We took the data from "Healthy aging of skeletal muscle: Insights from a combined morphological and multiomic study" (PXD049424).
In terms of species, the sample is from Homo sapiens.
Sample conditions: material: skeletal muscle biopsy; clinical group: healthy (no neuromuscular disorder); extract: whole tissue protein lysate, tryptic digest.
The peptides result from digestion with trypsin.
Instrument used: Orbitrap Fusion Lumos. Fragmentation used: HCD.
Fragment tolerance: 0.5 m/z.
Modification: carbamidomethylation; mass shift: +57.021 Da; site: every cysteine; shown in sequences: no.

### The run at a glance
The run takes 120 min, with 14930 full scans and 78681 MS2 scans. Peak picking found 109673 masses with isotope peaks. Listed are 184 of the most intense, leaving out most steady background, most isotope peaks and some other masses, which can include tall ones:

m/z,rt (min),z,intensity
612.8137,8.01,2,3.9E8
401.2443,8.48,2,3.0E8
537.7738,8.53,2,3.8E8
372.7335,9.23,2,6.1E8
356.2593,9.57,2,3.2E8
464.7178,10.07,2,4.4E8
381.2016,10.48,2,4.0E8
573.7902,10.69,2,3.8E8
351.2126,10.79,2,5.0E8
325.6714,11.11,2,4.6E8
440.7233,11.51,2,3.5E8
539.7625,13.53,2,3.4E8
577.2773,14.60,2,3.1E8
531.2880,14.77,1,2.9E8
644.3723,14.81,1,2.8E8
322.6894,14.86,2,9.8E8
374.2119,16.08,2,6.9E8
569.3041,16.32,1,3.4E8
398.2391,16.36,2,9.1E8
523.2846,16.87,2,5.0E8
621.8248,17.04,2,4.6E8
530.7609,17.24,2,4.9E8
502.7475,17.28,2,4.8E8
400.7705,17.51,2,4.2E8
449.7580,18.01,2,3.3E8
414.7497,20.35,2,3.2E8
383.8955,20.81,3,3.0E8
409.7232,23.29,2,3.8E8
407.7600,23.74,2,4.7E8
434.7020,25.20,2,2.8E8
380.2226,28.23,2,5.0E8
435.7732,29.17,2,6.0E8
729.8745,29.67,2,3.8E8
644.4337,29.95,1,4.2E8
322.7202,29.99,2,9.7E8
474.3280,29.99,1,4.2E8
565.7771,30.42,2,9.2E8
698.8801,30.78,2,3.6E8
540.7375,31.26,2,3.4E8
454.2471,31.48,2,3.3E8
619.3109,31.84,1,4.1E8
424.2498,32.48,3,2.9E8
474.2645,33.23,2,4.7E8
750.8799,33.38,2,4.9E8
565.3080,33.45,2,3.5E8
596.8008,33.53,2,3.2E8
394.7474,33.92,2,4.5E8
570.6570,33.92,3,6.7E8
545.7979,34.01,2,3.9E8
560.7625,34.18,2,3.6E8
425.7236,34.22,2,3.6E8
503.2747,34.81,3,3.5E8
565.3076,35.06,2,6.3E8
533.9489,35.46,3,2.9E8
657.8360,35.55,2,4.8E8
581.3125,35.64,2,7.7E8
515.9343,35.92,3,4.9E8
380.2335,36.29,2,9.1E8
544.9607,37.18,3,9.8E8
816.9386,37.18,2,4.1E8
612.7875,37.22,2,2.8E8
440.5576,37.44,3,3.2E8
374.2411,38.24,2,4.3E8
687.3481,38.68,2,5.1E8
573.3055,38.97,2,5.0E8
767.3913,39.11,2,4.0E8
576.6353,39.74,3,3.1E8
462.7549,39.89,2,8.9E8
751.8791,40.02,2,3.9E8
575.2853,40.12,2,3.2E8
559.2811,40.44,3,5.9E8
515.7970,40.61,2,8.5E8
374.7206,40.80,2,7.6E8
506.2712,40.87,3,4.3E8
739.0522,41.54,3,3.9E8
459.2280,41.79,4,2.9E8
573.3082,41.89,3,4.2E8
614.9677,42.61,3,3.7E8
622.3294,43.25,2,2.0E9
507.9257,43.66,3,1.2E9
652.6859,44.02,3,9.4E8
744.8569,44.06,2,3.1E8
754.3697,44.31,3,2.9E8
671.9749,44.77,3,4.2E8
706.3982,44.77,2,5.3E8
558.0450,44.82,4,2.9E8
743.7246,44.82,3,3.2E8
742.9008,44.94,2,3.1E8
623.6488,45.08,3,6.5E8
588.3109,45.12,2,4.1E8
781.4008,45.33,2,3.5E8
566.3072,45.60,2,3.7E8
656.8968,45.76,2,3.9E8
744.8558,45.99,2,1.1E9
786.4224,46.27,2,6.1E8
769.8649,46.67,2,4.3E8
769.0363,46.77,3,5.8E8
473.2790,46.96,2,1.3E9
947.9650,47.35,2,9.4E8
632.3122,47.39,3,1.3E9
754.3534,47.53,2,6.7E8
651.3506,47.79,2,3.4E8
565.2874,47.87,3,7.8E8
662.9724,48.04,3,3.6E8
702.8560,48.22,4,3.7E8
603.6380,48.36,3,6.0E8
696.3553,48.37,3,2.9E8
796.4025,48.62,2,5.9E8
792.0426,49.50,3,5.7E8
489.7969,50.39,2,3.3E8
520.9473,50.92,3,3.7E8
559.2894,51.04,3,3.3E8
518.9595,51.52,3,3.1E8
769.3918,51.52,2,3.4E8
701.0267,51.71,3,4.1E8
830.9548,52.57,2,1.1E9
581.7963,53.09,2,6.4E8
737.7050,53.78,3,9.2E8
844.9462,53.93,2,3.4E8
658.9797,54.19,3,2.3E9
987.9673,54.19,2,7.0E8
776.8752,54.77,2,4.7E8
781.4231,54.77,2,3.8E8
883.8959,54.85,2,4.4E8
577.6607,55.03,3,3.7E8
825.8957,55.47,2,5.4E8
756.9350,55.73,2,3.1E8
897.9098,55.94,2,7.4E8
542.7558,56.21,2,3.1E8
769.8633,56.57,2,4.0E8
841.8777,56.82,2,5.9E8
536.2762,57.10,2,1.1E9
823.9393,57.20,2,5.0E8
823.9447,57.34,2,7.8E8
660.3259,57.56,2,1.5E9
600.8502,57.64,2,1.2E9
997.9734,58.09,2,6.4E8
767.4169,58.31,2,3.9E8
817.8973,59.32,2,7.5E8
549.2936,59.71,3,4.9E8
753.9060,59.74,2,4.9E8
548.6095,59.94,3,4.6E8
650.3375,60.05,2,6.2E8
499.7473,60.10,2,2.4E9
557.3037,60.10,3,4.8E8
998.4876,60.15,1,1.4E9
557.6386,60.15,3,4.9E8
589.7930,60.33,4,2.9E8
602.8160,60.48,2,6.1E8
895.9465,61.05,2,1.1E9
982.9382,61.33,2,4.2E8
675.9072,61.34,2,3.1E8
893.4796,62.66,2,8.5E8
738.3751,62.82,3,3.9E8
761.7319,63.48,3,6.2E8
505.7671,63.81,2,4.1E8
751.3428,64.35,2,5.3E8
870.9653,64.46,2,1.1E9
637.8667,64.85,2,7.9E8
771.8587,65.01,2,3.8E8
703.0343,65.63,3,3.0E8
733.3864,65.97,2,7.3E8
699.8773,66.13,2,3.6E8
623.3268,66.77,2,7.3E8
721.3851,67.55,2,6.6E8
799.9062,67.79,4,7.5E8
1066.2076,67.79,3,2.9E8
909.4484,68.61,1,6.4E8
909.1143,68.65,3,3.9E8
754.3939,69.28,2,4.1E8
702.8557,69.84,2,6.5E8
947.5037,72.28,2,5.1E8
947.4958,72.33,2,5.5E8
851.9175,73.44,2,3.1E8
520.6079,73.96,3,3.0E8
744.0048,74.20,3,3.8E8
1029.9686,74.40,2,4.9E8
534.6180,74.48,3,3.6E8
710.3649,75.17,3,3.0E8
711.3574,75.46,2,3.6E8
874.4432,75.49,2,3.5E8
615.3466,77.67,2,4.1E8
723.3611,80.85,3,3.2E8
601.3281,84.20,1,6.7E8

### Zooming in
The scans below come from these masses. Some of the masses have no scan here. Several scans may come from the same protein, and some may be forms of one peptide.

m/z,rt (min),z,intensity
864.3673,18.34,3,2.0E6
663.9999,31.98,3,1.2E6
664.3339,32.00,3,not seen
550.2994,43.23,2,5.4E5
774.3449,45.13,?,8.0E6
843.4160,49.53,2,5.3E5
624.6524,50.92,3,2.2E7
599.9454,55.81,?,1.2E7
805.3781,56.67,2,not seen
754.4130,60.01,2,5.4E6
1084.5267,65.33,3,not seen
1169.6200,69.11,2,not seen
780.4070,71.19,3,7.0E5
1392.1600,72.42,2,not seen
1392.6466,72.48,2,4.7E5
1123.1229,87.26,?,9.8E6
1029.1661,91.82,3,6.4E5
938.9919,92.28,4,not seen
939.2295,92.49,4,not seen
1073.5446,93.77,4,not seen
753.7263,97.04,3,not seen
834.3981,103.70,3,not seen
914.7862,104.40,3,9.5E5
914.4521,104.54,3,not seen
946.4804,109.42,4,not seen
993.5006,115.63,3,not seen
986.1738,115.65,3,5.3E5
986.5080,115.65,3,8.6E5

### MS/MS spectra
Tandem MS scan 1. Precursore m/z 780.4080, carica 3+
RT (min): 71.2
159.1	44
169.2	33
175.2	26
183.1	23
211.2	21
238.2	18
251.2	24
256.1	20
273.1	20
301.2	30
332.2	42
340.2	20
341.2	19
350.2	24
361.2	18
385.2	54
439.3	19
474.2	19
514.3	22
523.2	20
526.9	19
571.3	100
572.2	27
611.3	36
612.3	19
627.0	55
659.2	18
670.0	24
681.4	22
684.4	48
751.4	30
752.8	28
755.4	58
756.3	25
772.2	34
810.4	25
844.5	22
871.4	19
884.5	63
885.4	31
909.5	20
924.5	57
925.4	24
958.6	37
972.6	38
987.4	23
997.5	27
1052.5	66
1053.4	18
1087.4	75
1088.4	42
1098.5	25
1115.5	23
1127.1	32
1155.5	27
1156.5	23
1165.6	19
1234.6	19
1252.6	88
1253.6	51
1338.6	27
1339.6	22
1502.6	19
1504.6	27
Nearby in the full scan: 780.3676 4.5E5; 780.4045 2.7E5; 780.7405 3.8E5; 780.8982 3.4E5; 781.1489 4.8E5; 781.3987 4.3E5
Fragment annotation: 175.2 (y1), 251.2 (b2), 332.2 (b3-H2O), 350.2 (b3), 385.2 (y3), 514.3 (y4), 571.3 (y5), 572.2 (y5+i), 627.0 (y12(2+)), 681.4 (b6), 684.4 (y6), 755.4 (y7), 756.3 (y7+i), 810.4 (b7), 884.5 (y8), 885.4 (y8+i), 924.5 (b8), 925.4 (b8+i), 997.5 (y9), 1087.4 (b9), 1088.4 (b9+i), 1098.5 (y10), 1155.5 (y11), 1156.5 (y11+i), 1252.6 (y12), 1253.6 (y12+i)
ID: LHVSLMENYPGTLQ(+0.98)ALGEPIR
Assignment confidence: 0.98

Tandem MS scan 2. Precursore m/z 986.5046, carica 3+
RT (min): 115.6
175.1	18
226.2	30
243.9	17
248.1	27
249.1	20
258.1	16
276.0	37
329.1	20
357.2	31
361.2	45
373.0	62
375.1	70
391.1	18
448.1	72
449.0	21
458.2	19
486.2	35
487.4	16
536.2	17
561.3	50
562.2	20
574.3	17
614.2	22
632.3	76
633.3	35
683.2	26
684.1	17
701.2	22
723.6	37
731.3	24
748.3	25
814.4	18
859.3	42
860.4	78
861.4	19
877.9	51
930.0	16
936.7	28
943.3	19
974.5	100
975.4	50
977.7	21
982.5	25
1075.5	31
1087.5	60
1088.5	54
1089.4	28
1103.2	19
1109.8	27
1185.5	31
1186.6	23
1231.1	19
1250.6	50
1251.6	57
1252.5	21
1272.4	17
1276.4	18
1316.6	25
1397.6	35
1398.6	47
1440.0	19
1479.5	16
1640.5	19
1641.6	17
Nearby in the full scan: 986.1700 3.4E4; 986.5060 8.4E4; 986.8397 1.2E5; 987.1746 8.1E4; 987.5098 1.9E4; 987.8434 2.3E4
Fragment annotation: 175.1 (y1), 248.1 (a2), 258.1 (b2-H2O), 276.0 (b2), 361.2 (y2), 375.1 (b3), 448.1 (y3), 449.0 (y3+i), 561.3 (y4), 562.2 (y4+i), 614.2 (y5-H2O), 632.3 (y5), 633.3 (y5+i), 731.3 (y6), 859.3 (y7), 860.4 (b7), 861.4 (b7+i), 974.5 (y8), 975.4 (y8+i), 1075.5 (b9), 1087.5 (y9), 1250.6 (y10), 1316.6 (b11), 1397.6 (y11)
ID: QFVPQFISQLQNEFYLDQVALSWR selected as M+1
Assignment confidence: 0.85

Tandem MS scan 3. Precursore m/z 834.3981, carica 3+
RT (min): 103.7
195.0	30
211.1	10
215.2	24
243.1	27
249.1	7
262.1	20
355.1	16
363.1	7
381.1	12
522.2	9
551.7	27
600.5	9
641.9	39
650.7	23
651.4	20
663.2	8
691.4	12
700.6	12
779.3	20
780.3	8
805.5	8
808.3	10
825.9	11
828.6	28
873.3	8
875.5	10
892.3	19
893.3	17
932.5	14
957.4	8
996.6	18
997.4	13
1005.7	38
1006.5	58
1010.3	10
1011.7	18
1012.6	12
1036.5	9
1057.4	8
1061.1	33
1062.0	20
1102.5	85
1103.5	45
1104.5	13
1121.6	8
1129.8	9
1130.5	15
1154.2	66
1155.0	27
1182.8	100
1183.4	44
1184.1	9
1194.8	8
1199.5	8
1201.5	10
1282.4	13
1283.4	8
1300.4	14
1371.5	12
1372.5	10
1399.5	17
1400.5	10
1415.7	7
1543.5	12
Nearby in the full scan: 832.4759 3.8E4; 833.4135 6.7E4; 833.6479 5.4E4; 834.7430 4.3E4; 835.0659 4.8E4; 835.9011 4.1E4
Fragment annotation: 195.0 (b2), 262.1 (y2), 363.1 (b3-H2O), 381.1 (b3), 522.2 (y4), 551.7 (y9(2+)), 600.5 (b9(2+)), 641.9 (b10-H2O(2+)), 650.7 (b10(2+)), 691.4 (b11-H2O(2+)), 700.6 (b11(2+)), 779.3 (y6), 780.3 (y6+i), 805.5 (b13(2+)), 828.6 (p-H2O(3+)), 873.3 (b7), 892.3 (y7), 996.6 (y16(2+)), 1036.5 (b8), 1061.1 (y17(2+)), 1102.5 (y9), 1103.5 (y9+i), 1154.2 (y18(2+)), 1182.8 (y19(2+)), 1199.5 (b9), 1201.5 (y10), 1300.4 (b10), 1399.5 (b11), 1400.5 (b11+i)
ID: HGWEELVYYTVPLIQEMESR + a sodium ion in place of a proton (+21.982 Da) (site open)
Assignment confidence: 0.90

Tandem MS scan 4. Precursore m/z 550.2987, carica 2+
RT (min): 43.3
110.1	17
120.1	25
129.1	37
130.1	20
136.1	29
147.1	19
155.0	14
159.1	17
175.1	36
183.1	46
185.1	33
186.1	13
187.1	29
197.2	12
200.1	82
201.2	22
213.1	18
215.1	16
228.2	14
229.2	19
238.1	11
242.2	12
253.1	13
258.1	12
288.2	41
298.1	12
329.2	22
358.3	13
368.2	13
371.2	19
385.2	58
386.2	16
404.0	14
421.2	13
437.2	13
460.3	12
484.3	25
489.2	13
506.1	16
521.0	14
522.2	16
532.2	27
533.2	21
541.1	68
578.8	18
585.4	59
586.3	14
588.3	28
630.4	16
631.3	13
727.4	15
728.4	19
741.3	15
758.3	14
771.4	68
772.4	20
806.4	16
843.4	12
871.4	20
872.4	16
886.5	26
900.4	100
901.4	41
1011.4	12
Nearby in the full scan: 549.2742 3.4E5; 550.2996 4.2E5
Fragment annotation: 159.1 (imm. W), 175.1 (y1), 183.1 (b2-NH3), 200.1 (b2), 288.2 (y2), 329.2 (b3), 385.2 (y3), 386.2 (y3+i), 484.3 (y4), 541.1 (p-H2O(2+)), 585.4 (y5), 586.3 (y5+i), 588.3 (a5), 771.4 (y6), 772.4 (y6+i), 900.4 (y7), 901.4 (y7+i)
ID: AQEWTVPIR
Assignment confidence: 0.99

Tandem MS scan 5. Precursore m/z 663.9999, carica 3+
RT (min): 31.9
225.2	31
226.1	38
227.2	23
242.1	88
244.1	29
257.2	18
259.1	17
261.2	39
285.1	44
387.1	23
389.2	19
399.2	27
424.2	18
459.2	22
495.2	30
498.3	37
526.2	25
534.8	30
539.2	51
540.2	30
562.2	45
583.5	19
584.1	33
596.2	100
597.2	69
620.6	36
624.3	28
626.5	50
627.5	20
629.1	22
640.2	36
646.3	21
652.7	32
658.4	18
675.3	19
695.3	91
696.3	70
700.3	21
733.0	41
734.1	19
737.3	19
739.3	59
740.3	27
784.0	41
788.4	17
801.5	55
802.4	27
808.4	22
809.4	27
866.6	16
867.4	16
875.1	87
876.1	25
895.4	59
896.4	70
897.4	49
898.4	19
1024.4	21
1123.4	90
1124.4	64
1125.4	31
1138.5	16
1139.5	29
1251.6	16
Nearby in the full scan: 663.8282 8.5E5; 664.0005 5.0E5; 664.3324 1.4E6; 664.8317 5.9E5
Fragment annotation: 242.1 (b2), 244.1 (y2-NH3), 261.2 (y2), 389.2 (b3), 424.2 (y3), 495.2 (y4), 526.2 (b4), 534.8 (y13(3+)), 562.2 (y9(2+)), 624.3 (y5), 626.5 (y10(2+) or y15(3+)), 640.2 (b5), 658.4 (p-H2O(3+)), 733.0 (y12(2+)), 737.3 (y6), 739.3 (b6), 740.3 (b6+i), 784.0 (b13(2+)), 801.5 (y13(2+)), 875.1 (y14(2+)), 897.4 (y7), 898.4 (y7+i), 1123.4 (y9), 1124.4 (y9+i), 1251.6 (y10)
ID: LQFHNVKPECLEAYNK
Assignment confidence: 0.99

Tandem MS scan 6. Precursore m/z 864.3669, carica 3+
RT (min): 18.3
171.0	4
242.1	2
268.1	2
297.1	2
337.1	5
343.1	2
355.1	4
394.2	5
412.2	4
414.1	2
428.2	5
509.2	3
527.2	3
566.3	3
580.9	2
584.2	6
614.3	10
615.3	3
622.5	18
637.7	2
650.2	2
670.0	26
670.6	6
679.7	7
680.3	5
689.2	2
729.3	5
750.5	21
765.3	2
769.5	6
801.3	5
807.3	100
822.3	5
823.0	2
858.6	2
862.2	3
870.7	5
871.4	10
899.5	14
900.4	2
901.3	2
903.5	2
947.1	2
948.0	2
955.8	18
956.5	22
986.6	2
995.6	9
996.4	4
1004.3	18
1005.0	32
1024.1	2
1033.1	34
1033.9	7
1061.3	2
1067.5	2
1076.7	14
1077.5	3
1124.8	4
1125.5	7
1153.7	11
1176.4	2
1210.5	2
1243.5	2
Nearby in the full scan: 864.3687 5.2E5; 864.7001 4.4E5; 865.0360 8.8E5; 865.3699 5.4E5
Fragment annotation: 268.1 (b3-H2O), 343.1 (b4), 412.2 (a5), 428.2 (y4), 509.2 (b6-H2O), 527.2 (b6), 566.3 (b7-H2O), 584.2 (b7), 614.3 (y6), 615.3 (y6+i), 622.5 (y12(2+)), 670.0 (y20(3+)), 729.3 (y7), 750.5 (y23(3+)), 807.3 (y25(3+)), 822.3 (y16(2+)), 899.5 (y18(2+)), 955.8 (y19(2+)), 995.6 (y20-H2O(2+)), 1004.3 (y20(2+)), 1033.1 (y21(2+)), 1076.7 (y22(2+)), 1153.7 (y24(2+)), 1243.5 (y12)
ID: GDP(+15.99)GPSGPP(+15.99)GPP(+15.99)GDDGERGDDGEVGPR
Assignment confidence: 0.75

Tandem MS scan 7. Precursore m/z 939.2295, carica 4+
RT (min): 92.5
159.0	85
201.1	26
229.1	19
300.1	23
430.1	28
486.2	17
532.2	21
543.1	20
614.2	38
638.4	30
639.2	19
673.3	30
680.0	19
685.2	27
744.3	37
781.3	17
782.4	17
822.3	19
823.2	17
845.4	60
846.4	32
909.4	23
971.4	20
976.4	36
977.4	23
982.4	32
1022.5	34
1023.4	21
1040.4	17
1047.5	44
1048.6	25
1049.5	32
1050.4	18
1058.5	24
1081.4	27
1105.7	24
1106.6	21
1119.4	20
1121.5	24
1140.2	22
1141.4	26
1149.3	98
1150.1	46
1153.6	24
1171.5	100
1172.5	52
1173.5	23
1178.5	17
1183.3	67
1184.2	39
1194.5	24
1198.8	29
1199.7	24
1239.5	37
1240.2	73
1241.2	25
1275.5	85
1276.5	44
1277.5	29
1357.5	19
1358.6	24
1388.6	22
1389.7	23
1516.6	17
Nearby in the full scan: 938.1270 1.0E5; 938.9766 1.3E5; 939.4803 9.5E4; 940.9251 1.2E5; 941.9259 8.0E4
Fragment annotation: 159.0 (imm. W), 229.1 (y2-NH3), 300.1 (y3-NH3), 430.1 (y4), 486.2 (b5), 614.2 (b6), 638.4 (y12(2+)), 673.3 (y6), 744.3 (y7), 845.4 (y8), 846.4 (y8+i), 971.4 (b9), 976.4 (y9), 977.4 (y9+i), 1040.4 (b10-H2O or y19-H2O(2+)), 1047.5 (y10), 1048.6 (y10+i), 1049.5 (y19(2+)), 1058.5 (b10), 1119.4 (b20(2+)), 1149.3 (y21(2+)), 1153.6 (b11-H2O), 1171.5 (b11), 1172.5 (b11+i), 1178.5 (y11), 1183.3 (b21(2+)), 1240.2 (b22(2+)), 1275.5 (y12), 1276.5 (y12+i), 1357.5 (b12), 1388.6 (y13), 1389.7 (b25(2+)), 1516.6 (y14)
ID: LGSDIKLEDSLWVSLTDQ(+0.98)HVQLPMAMTAENLAVK
Assignment confidence: 0.55
Could also be: LGSDIKLEDSLWVSLTDQHVQ(+0.98)LPMAMTAENLAVK - 0.20; LGSDIKLEDSLWVSLTDQHVQLPMAMTAENLAVK selected as M+1 - 0.15

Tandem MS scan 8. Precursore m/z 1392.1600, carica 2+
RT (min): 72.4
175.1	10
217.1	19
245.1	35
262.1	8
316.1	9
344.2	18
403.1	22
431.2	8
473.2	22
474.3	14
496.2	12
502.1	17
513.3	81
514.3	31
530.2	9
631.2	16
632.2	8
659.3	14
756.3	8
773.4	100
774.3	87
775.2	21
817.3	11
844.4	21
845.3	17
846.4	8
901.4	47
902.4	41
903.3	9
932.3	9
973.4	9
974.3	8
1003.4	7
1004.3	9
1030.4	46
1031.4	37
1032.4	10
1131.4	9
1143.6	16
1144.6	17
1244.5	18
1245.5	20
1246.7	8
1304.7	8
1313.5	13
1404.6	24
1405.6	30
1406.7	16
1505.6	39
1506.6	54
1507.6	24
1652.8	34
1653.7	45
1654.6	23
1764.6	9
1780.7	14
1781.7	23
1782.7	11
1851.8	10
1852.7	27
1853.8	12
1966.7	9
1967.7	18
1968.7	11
Fragment annotation: 175.1 (y1), 403.1 (b4), 496.2 (y4-NH3), 502.1 (b5), 513.3 (y4), 514.3 (y4+i), 631.2 (b6), 632.2 (b6+i), 659.3 (y5-NH3), 756.3 (y6-NH3), 773.4 (y6), 817.3 (b8), 844.4 (y7), 901.4 (y8), 932.3 (b9), 1003.4 (b10), 1030.4 (y9), 1031.4 (y9+i), 1131.4 (b11), 1143.6 (y10), 1244.5 (y11), 1404.6 (y12), 1505.6 (y13), 1652.8 (y14), 1780.7 (y15), 1851.8 (y16)
ID: ASPFVEGEDAQFTCTIEGAPYPQIR
Assignment confidence: 0.99

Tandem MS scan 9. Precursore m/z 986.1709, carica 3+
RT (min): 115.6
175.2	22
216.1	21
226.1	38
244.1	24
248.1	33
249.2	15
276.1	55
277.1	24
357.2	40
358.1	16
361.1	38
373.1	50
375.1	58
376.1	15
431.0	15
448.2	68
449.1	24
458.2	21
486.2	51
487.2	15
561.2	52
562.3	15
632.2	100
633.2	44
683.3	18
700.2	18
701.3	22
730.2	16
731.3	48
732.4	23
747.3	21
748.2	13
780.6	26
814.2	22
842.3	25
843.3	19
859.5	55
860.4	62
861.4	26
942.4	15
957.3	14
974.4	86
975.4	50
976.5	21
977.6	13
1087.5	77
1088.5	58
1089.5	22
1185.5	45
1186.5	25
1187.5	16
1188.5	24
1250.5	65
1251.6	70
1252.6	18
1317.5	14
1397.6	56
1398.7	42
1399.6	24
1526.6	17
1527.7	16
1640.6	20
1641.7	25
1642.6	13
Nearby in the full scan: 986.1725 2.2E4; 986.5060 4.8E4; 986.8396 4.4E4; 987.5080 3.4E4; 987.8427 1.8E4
Fragment annotation: 175.2 (y1), 248.1 (a2), 276.1 (b2), 361.1 (y2), 375.1 (b3), 376.1 (b3+i), 448.2 (y3), 449.1 (y3+i), 561.2 (y4), 562.3 (y4+i), 632.2 (y5), 633.2 (y5+i), 731.3 (y6), 732.4 (y6+i), 747.3 (b6), 748.2 (b6+i), 780.6 (b13(2+)), 842.3 (b7-H2O or y7-NH3), 859.5 (y7), 860.4 (b7), 861.4 (b7+i), 974.4 (y8), 975.4 (y8+i), 1087.5 (y9), 1088.5 (y9+i), 1188.5 (b10), 1250.5 (y10), 1397.6 (y11), 1398.7 (y11+i), 1526.6 (y12), 1527.7 (y12+i), 1640.6 (y13), 1641.7 (y13+i)
ID: QFVPQFISQLQNEFYLDQVALSWR
Assignment confidence: 0.98

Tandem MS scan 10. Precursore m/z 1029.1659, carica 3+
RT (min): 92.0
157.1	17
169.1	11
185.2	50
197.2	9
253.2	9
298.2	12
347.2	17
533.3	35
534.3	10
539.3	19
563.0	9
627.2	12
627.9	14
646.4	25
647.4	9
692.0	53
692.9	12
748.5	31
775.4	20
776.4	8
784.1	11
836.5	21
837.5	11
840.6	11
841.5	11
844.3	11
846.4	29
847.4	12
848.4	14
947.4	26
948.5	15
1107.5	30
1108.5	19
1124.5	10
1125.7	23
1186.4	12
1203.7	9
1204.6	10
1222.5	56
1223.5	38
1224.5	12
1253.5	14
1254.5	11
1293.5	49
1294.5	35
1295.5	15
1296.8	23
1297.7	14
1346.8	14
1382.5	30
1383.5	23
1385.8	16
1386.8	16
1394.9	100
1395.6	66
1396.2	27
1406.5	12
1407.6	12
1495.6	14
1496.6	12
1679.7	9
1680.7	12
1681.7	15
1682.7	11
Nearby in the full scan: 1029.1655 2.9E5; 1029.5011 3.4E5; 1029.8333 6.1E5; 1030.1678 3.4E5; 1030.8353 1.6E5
Fragment annotation: 157.1 (a2), 185.2 (b2), 298.2 (b3), 347.2 (y3), 533.3 (y5), 534.3 (y5+i), 646.4 (y6), 647.4 (y6+i), 775.4 (y7), 776.4 (y7+i), 836.5 (b7), 837.5 (b7+i), 840.6 (b14(2+)), 846.4 (y8), 847.4 (y8+i), 947.4 (y9), 948.5 (y9+i), 1107.5 (y10), 1108.5 (y10+i), 1125.7 (y20(2+)), 1203.7 (y21(2+)), 1204.6 (y11-H2O), 1222.5 (y11), 1223.5 (y11+i), 1293.5 (y12), 1294.5 (y12+i), 1296.8 (y22(2+) or b23-H2O(2+)), 1385.8 (y24-H2O(2+)), 1394.9 (y24(2+)), 1406.5 (y13), 1407.6 (y13+i), 1679.7 (b14), 1680.7 (b14+i)
ID: LALPVWRPPDFEEELADCTAELGETVK
Assignment confidence: 0.90

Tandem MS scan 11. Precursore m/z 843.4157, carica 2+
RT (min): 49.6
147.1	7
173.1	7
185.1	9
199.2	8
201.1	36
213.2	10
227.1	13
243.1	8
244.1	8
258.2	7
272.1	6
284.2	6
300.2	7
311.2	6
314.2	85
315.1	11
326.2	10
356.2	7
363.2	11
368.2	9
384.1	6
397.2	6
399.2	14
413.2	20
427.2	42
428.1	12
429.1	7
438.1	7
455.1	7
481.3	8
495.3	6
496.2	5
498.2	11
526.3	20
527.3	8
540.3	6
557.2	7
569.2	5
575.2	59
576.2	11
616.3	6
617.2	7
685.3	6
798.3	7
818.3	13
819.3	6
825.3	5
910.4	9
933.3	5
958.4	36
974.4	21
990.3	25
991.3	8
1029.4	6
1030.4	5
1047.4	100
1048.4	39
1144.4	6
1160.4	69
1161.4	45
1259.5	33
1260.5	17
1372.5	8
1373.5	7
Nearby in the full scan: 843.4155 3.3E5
Fragment annotation: 147.1 (y1), 173.1 (a2), 201.1 (b2), 258.2 (y2-H2O), 314.2 (b3), 363.2 (y3), 399.2 (a4), 427.2 (b4), 428.1 (b4+i), 498.2 (a5), 526.3 (b5), 527.3 (b5+i), 557.2 (y5-H2O), 575.2 (y5), 576.2 (y5+i), 818.3 (y7), 819.3 (y7+i), 933.3 (y8), 990.3 (y9), 991.3 (y9+i), 1029.4 (y10-H2O), 1047.4 (y10), 1048.4 (y10+i), 1160.4 (y11), 1161.4 (y11+i), 1259.5 (y12), 1260.5 (y12+i), 1372.5 (y13), 1373.5 (y13+i)
ID: AELLVLGGDNEPDSEK
Assignment confidence: 0.99

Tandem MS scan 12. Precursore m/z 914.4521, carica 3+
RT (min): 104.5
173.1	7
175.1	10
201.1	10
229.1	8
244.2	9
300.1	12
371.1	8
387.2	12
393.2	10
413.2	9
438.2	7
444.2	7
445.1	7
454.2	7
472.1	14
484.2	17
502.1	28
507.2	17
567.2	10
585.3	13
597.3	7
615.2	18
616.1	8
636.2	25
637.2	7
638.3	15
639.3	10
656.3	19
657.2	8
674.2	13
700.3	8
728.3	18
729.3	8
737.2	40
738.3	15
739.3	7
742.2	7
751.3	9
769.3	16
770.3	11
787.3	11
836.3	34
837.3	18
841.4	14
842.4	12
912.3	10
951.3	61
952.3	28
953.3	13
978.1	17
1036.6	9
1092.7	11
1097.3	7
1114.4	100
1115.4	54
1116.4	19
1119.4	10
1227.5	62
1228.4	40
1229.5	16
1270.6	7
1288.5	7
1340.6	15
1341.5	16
Fragment annotation: 175.1 (y1), 371.1 (b4-H2O), 393.2 (y3), 472.1 (b5-H2O), 507.2 (y4), 585.3 (b6-H2O), 636.2 (y5), 637.2 (y5+i), 656.3 (b7-H2O), 657.2 (b7-H2O+i), 674.2 (b7), 737.2 (y6), 738.3 (y6+i), 769.3 (b8-H2O), 787.3 (b8), 836.3 (y7), 837.3 (y7+i), 951.3 (y8), 952.3 (y8+i), 978.1 (y17(2+)), 1097.3 (y9-NH3), 1114.4 (y9), 1115.4 (y9+i), 1227.5 (y10), 1228.4 (y10+i), 1270.6 (b13-H2O), 1288.5 (b13), 1340.6 (y11)
ID: GTETTLALPMASDLLLYDVTENSMR
Assignment confidence: 0.99

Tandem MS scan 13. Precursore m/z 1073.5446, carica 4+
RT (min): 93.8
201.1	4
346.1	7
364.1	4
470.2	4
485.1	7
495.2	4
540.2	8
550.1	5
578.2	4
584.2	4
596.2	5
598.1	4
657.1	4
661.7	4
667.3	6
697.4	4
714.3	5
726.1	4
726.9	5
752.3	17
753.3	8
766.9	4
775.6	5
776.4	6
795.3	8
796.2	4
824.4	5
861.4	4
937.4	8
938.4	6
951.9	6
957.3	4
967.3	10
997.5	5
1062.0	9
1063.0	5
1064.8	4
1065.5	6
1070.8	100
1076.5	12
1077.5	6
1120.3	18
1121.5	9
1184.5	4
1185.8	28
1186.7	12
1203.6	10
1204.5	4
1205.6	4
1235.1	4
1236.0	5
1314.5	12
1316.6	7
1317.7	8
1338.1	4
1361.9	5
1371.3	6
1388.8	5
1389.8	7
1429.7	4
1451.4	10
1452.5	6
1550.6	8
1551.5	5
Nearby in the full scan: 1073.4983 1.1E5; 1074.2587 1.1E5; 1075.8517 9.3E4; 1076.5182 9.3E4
Fragment annotation: 201.1 (b2), 346.1 (b3-H2O), 364.1 (b3), 495.2 (b4), 540.2 (y4), 578.2 (b5-H2O), 596.2 (b5), 667.3 (b6), 752.3 (y6), 753.3 (y6+i), 795.3 (b7), 796.2 (b7+i), 967.3 (b9), 1062.0 (y19-NH3(2+) or y19-H2O(2+)), 1070.8 (y19(2+)), 1076.5 (b20(2+) or y29(3+)), 1120.3 (y20(2+)), 1185.8 (y21(2+)), 1203.6 (y10), 1204.5 (y10+i), 1235.1 (y22(2+)), 1314.5 (y24(2+)), 1316.6 (y11), 1317.7 (b25(2+)), 1429.7 (y12), 1451.4 (b13), 1452.5 (b13+i), 1550.6 (b14), 1551.5 (b14+i)
ID: VTYMTAQGDPEEEVIGTVMVPGSQNNLLLKPLLPDTEYK selected as M+1
Assignment confidence: 0.75

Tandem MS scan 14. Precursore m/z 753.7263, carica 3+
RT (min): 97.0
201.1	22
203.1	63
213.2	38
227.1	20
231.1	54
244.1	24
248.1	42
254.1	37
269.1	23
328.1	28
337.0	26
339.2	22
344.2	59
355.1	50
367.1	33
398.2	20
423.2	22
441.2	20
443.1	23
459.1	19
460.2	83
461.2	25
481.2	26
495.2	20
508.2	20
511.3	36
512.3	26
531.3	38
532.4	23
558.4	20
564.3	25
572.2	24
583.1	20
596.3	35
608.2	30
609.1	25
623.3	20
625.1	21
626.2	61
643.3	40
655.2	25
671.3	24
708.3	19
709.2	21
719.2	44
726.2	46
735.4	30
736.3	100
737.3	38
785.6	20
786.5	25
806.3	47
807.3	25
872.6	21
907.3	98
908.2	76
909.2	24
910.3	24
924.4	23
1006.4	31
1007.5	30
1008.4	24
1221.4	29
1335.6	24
Fragment annotation: 203.1 (a2), 231.1 (b2), 248.1 (y2), 344.2 (b3), 443.1 (b4 or y4-NH3), 460.2 (y4), 461.2 (y4+i), 531.3 (y5), 558.4 (b5), 671.3 (b6), 719.2 (y7), 806.3 (y8), 807.3 (y8+i), 907.3 (y9), 924.4 (b9), 1006.4 (y10), 1335.6 (y13)
ID: MVLVDLPGVIN(+0.98)TVTSGMAPDTK
Assignment confidence: 0.75
Could also be: MVLVDLPGVINTVTSGMAPDTK selected as M+1 - 0.10
The 1 Da shift has two readings: isotope or deamidation.

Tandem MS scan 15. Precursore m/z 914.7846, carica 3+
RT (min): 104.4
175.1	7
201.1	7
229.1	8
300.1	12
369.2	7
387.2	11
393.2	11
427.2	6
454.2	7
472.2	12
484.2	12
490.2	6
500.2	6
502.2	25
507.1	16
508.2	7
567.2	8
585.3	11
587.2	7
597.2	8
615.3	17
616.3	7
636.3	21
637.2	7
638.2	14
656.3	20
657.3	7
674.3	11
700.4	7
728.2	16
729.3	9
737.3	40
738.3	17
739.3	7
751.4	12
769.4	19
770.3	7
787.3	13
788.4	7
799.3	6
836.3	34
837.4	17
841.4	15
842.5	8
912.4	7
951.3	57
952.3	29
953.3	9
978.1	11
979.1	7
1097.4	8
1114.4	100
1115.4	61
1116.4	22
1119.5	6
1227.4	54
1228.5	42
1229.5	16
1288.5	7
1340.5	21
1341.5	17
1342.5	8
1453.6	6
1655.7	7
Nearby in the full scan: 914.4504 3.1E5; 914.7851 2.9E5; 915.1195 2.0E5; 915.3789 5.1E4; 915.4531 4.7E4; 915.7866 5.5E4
Fragment annotation: 175.1 (y1), 369.2 (y6(2+)), 393.2 (y3), 472.2 (b5-H2O), 507.1 (y4), 508.2 (y4+i), 585.3 (b6-H2O), 587.2 (b12(2+)), 636.3 (y5), 637.2 (y5+i), 656.3 (b7-H2O), 657.3 (b7-H2O+i), 674.3 (b7), 737.3 (y6), 738.3 (y6+i), 769.4 (b8-H2O), 770.3 (b8-H2O+i), 787.3 (b8), 788.4 (b8+i), 836.3 (y7), 837.4 (y7+i), 951.3 (y8), 952.3 (y8+i), 978.1 (y17(2+)), 1097.4 (y9-NH3), 1114.4 (y9), 1115.4 (y9+i), 1227.4 (y10), 1228.5 (y10+i), 1288.5 (b13), 1340.5 (y11), 1341.5 (y11+i), 1453.6 (y12), 1655.7 (y14)
ID: GTETTLALPMASDLLLYDVTENSMR selected as M+1
Assignment confidence: 0.90

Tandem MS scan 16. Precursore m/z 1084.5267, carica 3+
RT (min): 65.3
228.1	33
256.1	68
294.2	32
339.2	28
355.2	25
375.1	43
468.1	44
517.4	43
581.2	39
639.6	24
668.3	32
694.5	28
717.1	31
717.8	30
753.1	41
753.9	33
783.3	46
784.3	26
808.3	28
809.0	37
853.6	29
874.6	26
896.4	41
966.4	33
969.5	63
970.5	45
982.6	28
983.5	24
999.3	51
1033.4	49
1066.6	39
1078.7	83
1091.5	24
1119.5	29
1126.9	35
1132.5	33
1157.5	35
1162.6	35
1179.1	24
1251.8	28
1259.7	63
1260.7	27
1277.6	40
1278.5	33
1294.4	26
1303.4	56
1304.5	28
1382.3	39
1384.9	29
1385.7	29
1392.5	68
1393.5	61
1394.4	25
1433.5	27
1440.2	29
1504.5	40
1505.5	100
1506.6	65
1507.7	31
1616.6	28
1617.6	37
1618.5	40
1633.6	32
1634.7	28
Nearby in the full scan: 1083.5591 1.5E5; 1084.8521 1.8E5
Fragment annotation: 228.1 (a3), 256.1 (b3), 294.2 (y2), 355.2 (b4), 468.1 (y4), 581.2 (y5), 639.6 (y11(2+)), 668.3 (y6), 753.1 (b14(2+)), 783.3 (y7), 784.3 (y7+i), 874.6 (y15(2+)), 896.4 (y8), 966.4 (y25(3+)), 999.3 (b9), 1078.7 (p-H2O(3+)), 1091.5 (b20-H2O(2+)), 1126.9 (y20(2+)), 1157.5 (b11), 1278.5 (y11), 1294.4 (y23-H2O(2+)), 1303.4 (y23(2+)), 1384.9 (y24(2+)), 1392.5 (b25(2+)), 1393.5 (y12), 1394.4 (y12+i), 1433.5 (b13), 1440.2 (y25-H2O(2+)), 1504.5 (b14), 1506.6 (y13), 1507.7 (y13+i), 1617.6 (b15), 1618.5 (b15+i)
ID: VGVVQYSHEGTFEAIQLDD(-18.01)ERIDSLSSFK
Assignment confidence: 0.50
Could also be: VGVVQYSHEGTFEAIQLDDE(-18.01)RIDSLSSFK - 0.20; VGVVQYSHEGTFEAIQLDDERID(-18.01)SLSSFK - 0.15
The site of the modification is ambiguous.

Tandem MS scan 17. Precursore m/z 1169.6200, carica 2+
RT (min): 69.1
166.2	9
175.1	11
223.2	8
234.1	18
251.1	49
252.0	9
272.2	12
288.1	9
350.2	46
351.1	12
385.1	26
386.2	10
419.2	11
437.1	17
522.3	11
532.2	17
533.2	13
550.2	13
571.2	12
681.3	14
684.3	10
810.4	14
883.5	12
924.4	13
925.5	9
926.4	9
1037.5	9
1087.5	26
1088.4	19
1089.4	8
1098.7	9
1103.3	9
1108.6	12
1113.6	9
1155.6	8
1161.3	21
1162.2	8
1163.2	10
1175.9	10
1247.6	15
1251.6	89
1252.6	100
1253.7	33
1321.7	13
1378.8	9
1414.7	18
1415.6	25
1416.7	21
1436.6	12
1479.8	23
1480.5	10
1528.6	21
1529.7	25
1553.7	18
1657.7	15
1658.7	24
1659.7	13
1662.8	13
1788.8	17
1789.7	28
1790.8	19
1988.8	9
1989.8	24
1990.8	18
Relative to scan 1, this peptide measures about 0.98 Da lighter. The peaks in common include scan 1's b6, b7, b8, b9, y1, y3, y5 and y6.
Fragment annotation: 175.1 (y1), 223.2 (a2), 251.1 (b2), 288.1 (y2), 350.2 (b3), 351.1 (b3+i), 385.1 (y3), 419.2 (b4-H2O), 437.1 (b4), 522.3 (a5), 532.2 (b5-H2O), 550.2 (b5), 571.2 (y5), 681.3 (b6), 684.3 (y6), 810.4 (b7), 883.5 (y8), 924.4 (b8), 925.5 (b8+i), 1087.5 (b9), 1088.4 (b9+i), 1251.6 (y12), 1414.7 (y13), 1528.6 (y14), 1657.7 (y15), 1788.8 (y16), 1988.8 (y18)
ID: LHVSLMENYPGTLQALGEPIR
Assignment confidence: 0.99

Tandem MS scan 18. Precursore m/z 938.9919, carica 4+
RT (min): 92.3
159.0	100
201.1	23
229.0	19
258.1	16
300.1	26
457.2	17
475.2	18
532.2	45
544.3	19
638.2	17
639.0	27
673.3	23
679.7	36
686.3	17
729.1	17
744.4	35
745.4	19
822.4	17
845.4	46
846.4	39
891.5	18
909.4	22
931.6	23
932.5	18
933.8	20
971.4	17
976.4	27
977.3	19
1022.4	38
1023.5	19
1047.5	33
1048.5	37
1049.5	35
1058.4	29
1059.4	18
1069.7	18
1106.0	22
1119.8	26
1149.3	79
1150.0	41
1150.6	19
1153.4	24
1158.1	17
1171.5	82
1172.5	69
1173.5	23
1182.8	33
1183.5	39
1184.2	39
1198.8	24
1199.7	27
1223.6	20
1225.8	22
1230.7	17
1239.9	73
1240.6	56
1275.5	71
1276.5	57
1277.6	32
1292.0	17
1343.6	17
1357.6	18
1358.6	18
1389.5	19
Fragment annotation: 159.0 (imm. W), 229.0 (y2-NH3), 258.1 (b3), 300.1 (y3-NH3), 544.3 (y5), 673.3 (y6), 729.1 (b13(2+)), 744.4 (y7), 745.4 (y7+i), 845.4 (y8), 971.4 (b9), 976.4 (y9), 977.3 (y9+i), 1047.5 (y10), 1058.4 (b10), 1059.4 (b10+i), 1069.7 (b19(2+)), 1106.0 (y20(2+)), 1149.3 (y21(2+)), 1171.5 (b11), 1172.5 (b11+i), 1183.5 (b21(2+)), 1198.8 (y22(2+)), 1230.7 (b22-H2O(2+)), 1239.9 (b22(2+)), 1275.5 (y12), 1276.5 (y12+i), 1292.0 (y23(2+)), 1357.6 (b12), 1358.6 (b12+i), 1389.5 (b25(2+))
ID: LGSDIKLEDSLWVSLTDQHVQLPMAMTAENLAVK
Assignment confidence: 0.99

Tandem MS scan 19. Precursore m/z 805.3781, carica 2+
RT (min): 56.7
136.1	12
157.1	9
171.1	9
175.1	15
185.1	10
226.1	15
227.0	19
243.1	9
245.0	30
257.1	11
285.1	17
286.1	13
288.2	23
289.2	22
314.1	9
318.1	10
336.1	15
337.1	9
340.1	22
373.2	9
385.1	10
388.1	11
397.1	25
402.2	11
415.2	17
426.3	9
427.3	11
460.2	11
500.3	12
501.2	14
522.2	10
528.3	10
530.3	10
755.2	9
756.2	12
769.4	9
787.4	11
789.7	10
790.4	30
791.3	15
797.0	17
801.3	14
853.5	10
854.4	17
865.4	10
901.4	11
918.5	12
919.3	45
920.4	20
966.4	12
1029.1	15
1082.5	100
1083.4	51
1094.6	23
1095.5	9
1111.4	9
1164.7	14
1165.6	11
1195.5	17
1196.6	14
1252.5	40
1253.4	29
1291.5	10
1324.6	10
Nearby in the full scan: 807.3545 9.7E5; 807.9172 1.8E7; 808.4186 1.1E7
Fragment annotation: 136.1 (imm. Y), 157.1 (y1-H2O), 175.1 (y1), 227.0 (b2-H2O), 245.0 (b2), 289.2 (y2), 340.1 (b3-H2O), 388.1 (y3), 397.1 (b4-H2O), 415.2 (b4), 460.2 (y7(2+)), 500.3 (a5), 501.2 (y4), 528.3 (b5), 790.4 (y6), 791.3 (y6+i), 919.3 (y7), 920.4 (y7+i), 1082.5 (y8), 1083.4 (y8+i), 1195.5 (y9), 1196.6 (y9+i), 1252.5 (y10), 1253.4 (y10+i)
ID: EDLGLYECELVNR
Assignment confidence: 0.99

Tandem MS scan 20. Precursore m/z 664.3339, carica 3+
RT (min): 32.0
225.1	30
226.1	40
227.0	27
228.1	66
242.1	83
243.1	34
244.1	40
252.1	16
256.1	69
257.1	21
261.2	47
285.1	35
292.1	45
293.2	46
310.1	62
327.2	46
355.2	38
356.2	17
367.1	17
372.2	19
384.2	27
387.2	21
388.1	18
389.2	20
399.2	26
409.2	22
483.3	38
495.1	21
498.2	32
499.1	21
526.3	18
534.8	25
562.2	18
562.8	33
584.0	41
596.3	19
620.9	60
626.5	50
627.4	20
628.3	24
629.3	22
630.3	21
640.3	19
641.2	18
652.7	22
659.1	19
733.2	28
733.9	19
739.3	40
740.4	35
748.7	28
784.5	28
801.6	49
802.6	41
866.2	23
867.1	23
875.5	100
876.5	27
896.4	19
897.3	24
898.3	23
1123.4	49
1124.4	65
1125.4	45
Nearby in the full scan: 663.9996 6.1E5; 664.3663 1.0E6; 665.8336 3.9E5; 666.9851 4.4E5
Fragment annotation: 242.1 (b2), 261.2 (y2), 372.2 (b3-NH3), 389.2 (b3), 495.1 (y4), 526.3 (b4), 534.8 (y13(3+)), 562.2 (y9(2+)), 584.0 (y14(3+)), 626.5 (y10(2+) or y15(3+)), 640.3 (b5), 733.2 (y12(2+)), 739.3 (b6), 748.7 (b12(2+)), 801.6 (y13(2+)), 897.3 (y7), 1123.4 (y9)
ID: LQFHNVKPECLEAYNK selected as M+1
Assignment confidence: 0.40
Could also be: LQFHN(+0.98)VKPECLEAYNK - 0.40
The 1 Da shift has two readings: isotope or deamidation.

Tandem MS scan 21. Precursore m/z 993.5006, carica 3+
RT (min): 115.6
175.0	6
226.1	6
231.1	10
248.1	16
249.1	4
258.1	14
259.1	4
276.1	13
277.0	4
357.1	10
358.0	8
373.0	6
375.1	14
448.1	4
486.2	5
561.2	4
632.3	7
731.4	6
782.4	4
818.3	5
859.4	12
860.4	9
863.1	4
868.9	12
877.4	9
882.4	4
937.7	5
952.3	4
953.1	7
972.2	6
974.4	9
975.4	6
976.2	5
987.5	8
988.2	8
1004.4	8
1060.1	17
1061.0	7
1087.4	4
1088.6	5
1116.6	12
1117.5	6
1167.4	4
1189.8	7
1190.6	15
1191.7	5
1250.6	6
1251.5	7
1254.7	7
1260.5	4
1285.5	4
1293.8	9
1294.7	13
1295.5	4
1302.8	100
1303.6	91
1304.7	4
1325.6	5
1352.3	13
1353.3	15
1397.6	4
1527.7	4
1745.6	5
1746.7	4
Against scan 9, this peptide measures about 21.99 Da heavier. Shared peaks include scan 9's y4, y5, y6, y7, y8, y9, y10 and y11.
Fragment annotation: 175.0 (y1), 248.1 (a2), 258.1 (b2-H2O), 276.1 (b2), 357.1 (b3-H2O), 375.1 (b3), 448.1 (y3), 561.2 (y4), 632.3 (y5), 731.4 (y6), 782.4 (b13-H2O(2+)), 859.4 (y7), 952.3 (y15(2+)), 974.4 (y8), 975.4 (y8+i), 987.5 (p-H2O(3+)), 1060.1 (y17(2+)), 1087.4 (y9), 1116.6 (y18(2+)), 1250.6 (y10), 1293.8 (y21-H2O(2+)), 1302.8 (y21(2+)), 1352.3 (y22(2+)), 1397.6 (y11)
ID: QFVPQFISQLQNEFYLDQVALSWR, carrying a sodium ion in place of a proton (+21.982 Da) at an undetermined site
Assignment confidence: 0.90

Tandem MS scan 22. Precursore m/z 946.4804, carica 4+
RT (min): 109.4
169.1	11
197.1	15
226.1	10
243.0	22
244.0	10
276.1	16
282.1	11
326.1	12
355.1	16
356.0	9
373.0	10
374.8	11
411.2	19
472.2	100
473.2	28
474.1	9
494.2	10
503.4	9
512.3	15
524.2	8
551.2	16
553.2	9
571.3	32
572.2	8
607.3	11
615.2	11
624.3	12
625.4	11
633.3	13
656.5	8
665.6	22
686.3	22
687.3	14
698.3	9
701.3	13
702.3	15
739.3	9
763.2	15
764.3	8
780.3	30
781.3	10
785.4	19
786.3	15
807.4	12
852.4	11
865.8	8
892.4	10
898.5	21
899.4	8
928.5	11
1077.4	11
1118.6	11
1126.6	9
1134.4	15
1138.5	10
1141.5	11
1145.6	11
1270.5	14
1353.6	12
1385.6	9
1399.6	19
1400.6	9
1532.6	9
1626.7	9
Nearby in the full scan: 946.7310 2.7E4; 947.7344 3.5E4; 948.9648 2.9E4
Fragment annotation: 226.1 (b2-NH3), 243.0 (b2), 276.1 (y2), 472.2 (y4), 473.2 (y4+i), 571.3 (y5), 572.2 (y5+i), 615.2 (b5-H2O), 633.3 (b5), 686.3 (y6), 763.2 (b6-NH3), 764.3 (b6-NH3+i), 780.3 (b6), 781.3 (b6+i), 785.4 (y7), 898.5 (y8), 899.4 (y8+i), 1077.4 (y19(2+)), 1134.4 (b9), 1141.5 (y10), 1270.5 (y11), 1399.6 (y12), 1400.6 (y12+i), 1532.6 (b13), 1626.7 (y14)
ID: NQFQDFPEQLTALPALETINLEENEIVDVPVEK
Assignment confidence: 0.99

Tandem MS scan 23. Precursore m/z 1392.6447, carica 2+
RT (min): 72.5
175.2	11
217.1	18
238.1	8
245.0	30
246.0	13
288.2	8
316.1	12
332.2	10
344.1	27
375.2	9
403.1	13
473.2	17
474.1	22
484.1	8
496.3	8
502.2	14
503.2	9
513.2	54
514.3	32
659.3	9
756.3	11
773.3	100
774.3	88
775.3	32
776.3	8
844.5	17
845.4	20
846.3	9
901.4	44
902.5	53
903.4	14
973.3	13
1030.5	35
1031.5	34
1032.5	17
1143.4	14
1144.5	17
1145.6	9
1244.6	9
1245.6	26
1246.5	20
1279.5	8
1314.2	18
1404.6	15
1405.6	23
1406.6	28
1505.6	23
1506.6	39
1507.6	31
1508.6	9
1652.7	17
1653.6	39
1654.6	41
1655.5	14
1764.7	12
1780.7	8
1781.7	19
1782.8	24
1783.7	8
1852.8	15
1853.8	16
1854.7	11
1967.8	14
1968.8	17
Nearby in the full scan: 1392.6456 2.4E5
Compared with scan 8, the neutral mass is about 0.97 Da heavier. Recurring here: scan 8's y7, y8, y9, y10, y11, y12, y13 and y14.
Fragment annotation: 175.2 (y1), 238.1 (b3-H2O), 288.2 (y2), 375.2 (a4), 403.1 (b4), 474.1 (a5), 484.1 (b5-H2O), 496.3 (y4-NH3), 502.2 (b5), 513.2 (y4), 659.3 (y5-NH3), 756.3 (y6-NH3), 773.3 (y6), 844.5 (y7), 901.4 (y8), 1030.5 (y9), 1143.4 (y10), 1244.6 (y11), 1279.5 (b12), 1404.6 (y12), 1505.6 (y13), 1652.7 (y14), 1764.7 (y15-NH3), 1781.7 (y15), 1782.8 (y15+i), 1852.8 (y16), 1853.8 (y16+i), 1967.8 (y17), 1968.8 (y17+i)
ID: ASPFVEGEDAQ(+0.98)FTCTIEGAPYPQIR
Assignment confidence: 0.80
Could also be: ASPFVEGEDAQFTCTIEGAPYPQ(+0.98)IR - 0.05
The site of the modification is ambiguous.

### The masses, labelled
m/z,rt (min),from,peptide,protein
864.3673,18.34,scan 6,GDP(+15.99)GPSGPP(+15.99)GPP(+15.99)GDDGERGDDGEVGPR (uncertain),"COL5A1, if the peptide is right"
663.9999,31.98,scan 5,LQFHNVKPECLEAYNK,NIPSNAP2
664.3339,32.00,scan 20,LQFHNVKPECLEAYNK selected as M+1 (only a guess),"NIPSNAP2, if the peptide is right"
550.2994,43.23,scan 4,AQEWTVPIR,OBSCN
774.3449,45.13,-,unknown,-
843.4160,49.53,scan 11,AELLVLGGDNEPDSEK,OBSCN
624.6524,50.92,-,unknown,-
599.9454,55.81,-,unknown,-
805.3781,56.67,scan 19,EDLGLYECELVNR,OBSCN
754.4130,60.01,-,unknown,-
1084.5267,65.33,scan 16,VGVVQYSHEGTFEAIQLDD(-18.01)ERIDSLSSFK (site uncertain),COL6A2
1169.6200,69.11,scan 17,LHVSLMENYPGTLQALGEPIR,OBSCN
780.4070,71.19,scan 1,LHVSLMENYPGTLQ(+0.98)ALGEPIR,OBSCN
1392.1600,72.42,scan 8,ASPFVEGEDAQFTCTIEGAPYPQIR,OBSCN
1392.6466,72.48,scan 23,ASPFVEGEDAQ(+0.98)FTCTIEGAPYPQIR (site uncertain),OBSCN
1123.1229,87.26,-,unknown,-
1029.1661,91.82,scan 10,LALPVWRPPDFEEELADCTAELGETVK,OBSCN
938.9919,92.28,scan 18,LGSDIKLEDSLWVSLTDQHVQLPMAMTAENLAVK,ACAA2
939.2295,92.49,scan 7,LGSDIKLEDSLWVSLTDQ(+0.98)HVQLPMAMTAENLAVK (modification uncertain),ACAA2
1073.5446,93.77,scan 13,VTYMTAQGDPEEEVIGTVMVPGSQNNLLLKPLLPDTEYK selected as M+1 (uncertain),"COL14A1, if the peptide is right"
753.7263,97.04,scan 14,MVLVDLPGVIN(+0.98)TVTSGMAPDTK (uncertain),OPA1
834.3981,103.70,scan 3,"HGWEELVYYTVPLIQEMESR and a sodium ion in place of a proton (+21.982 Da), position not fixed by the fragments",NIPSNAP2
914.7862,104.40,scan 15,GTETTLALPMASDLLLYDVTENSMR selected as M+1,COL14A1
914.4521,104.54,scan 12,GTETTLALPMASDLLLYDVTENSMR,COL14A1
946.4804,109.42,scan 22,NQFQDFPEQLTALPALETINLEENEIVDVPVEK,LRRC20
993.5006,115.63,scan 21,QFVPQFISQLQNEFYLDQVALSWR with a sodium ion in place of a proton (+21.982 Da) (unlocalised),COL6A2
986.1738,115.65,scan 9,QFVPQFISQLQNEFYLDQVALSWR,COL6A2
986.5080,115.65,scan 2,QFVPQFISQLQNEFYLDQVALSWR selected as M+1,COL6A2

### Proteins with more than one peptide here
- Scans 1, 4, 8, 10, 11, 17, 19 and 23: 6 peptides of Obscurin (OBSCN, Q5VST9). These scans cover residues 5878-5898, 6006-6032, 6116-6140, 6175-6187, 6305-6313 and 6442-6457 of its 7968 residues.
- Scans 2, 9, 16 and 21: 2 peptides of Collagen alpha-2(VI) chain (COL6A2, P12110). These scans cover residues 72-95 and 660-688 of its 1019 residues.
- Scans 3 and 5: 2 peptides of Protein NipSnap homolog 2 (NIPSNAP2, O75323). These scans cover residues 76-91 and 256-275 of its 286 residues. Scan 20 may belong here too.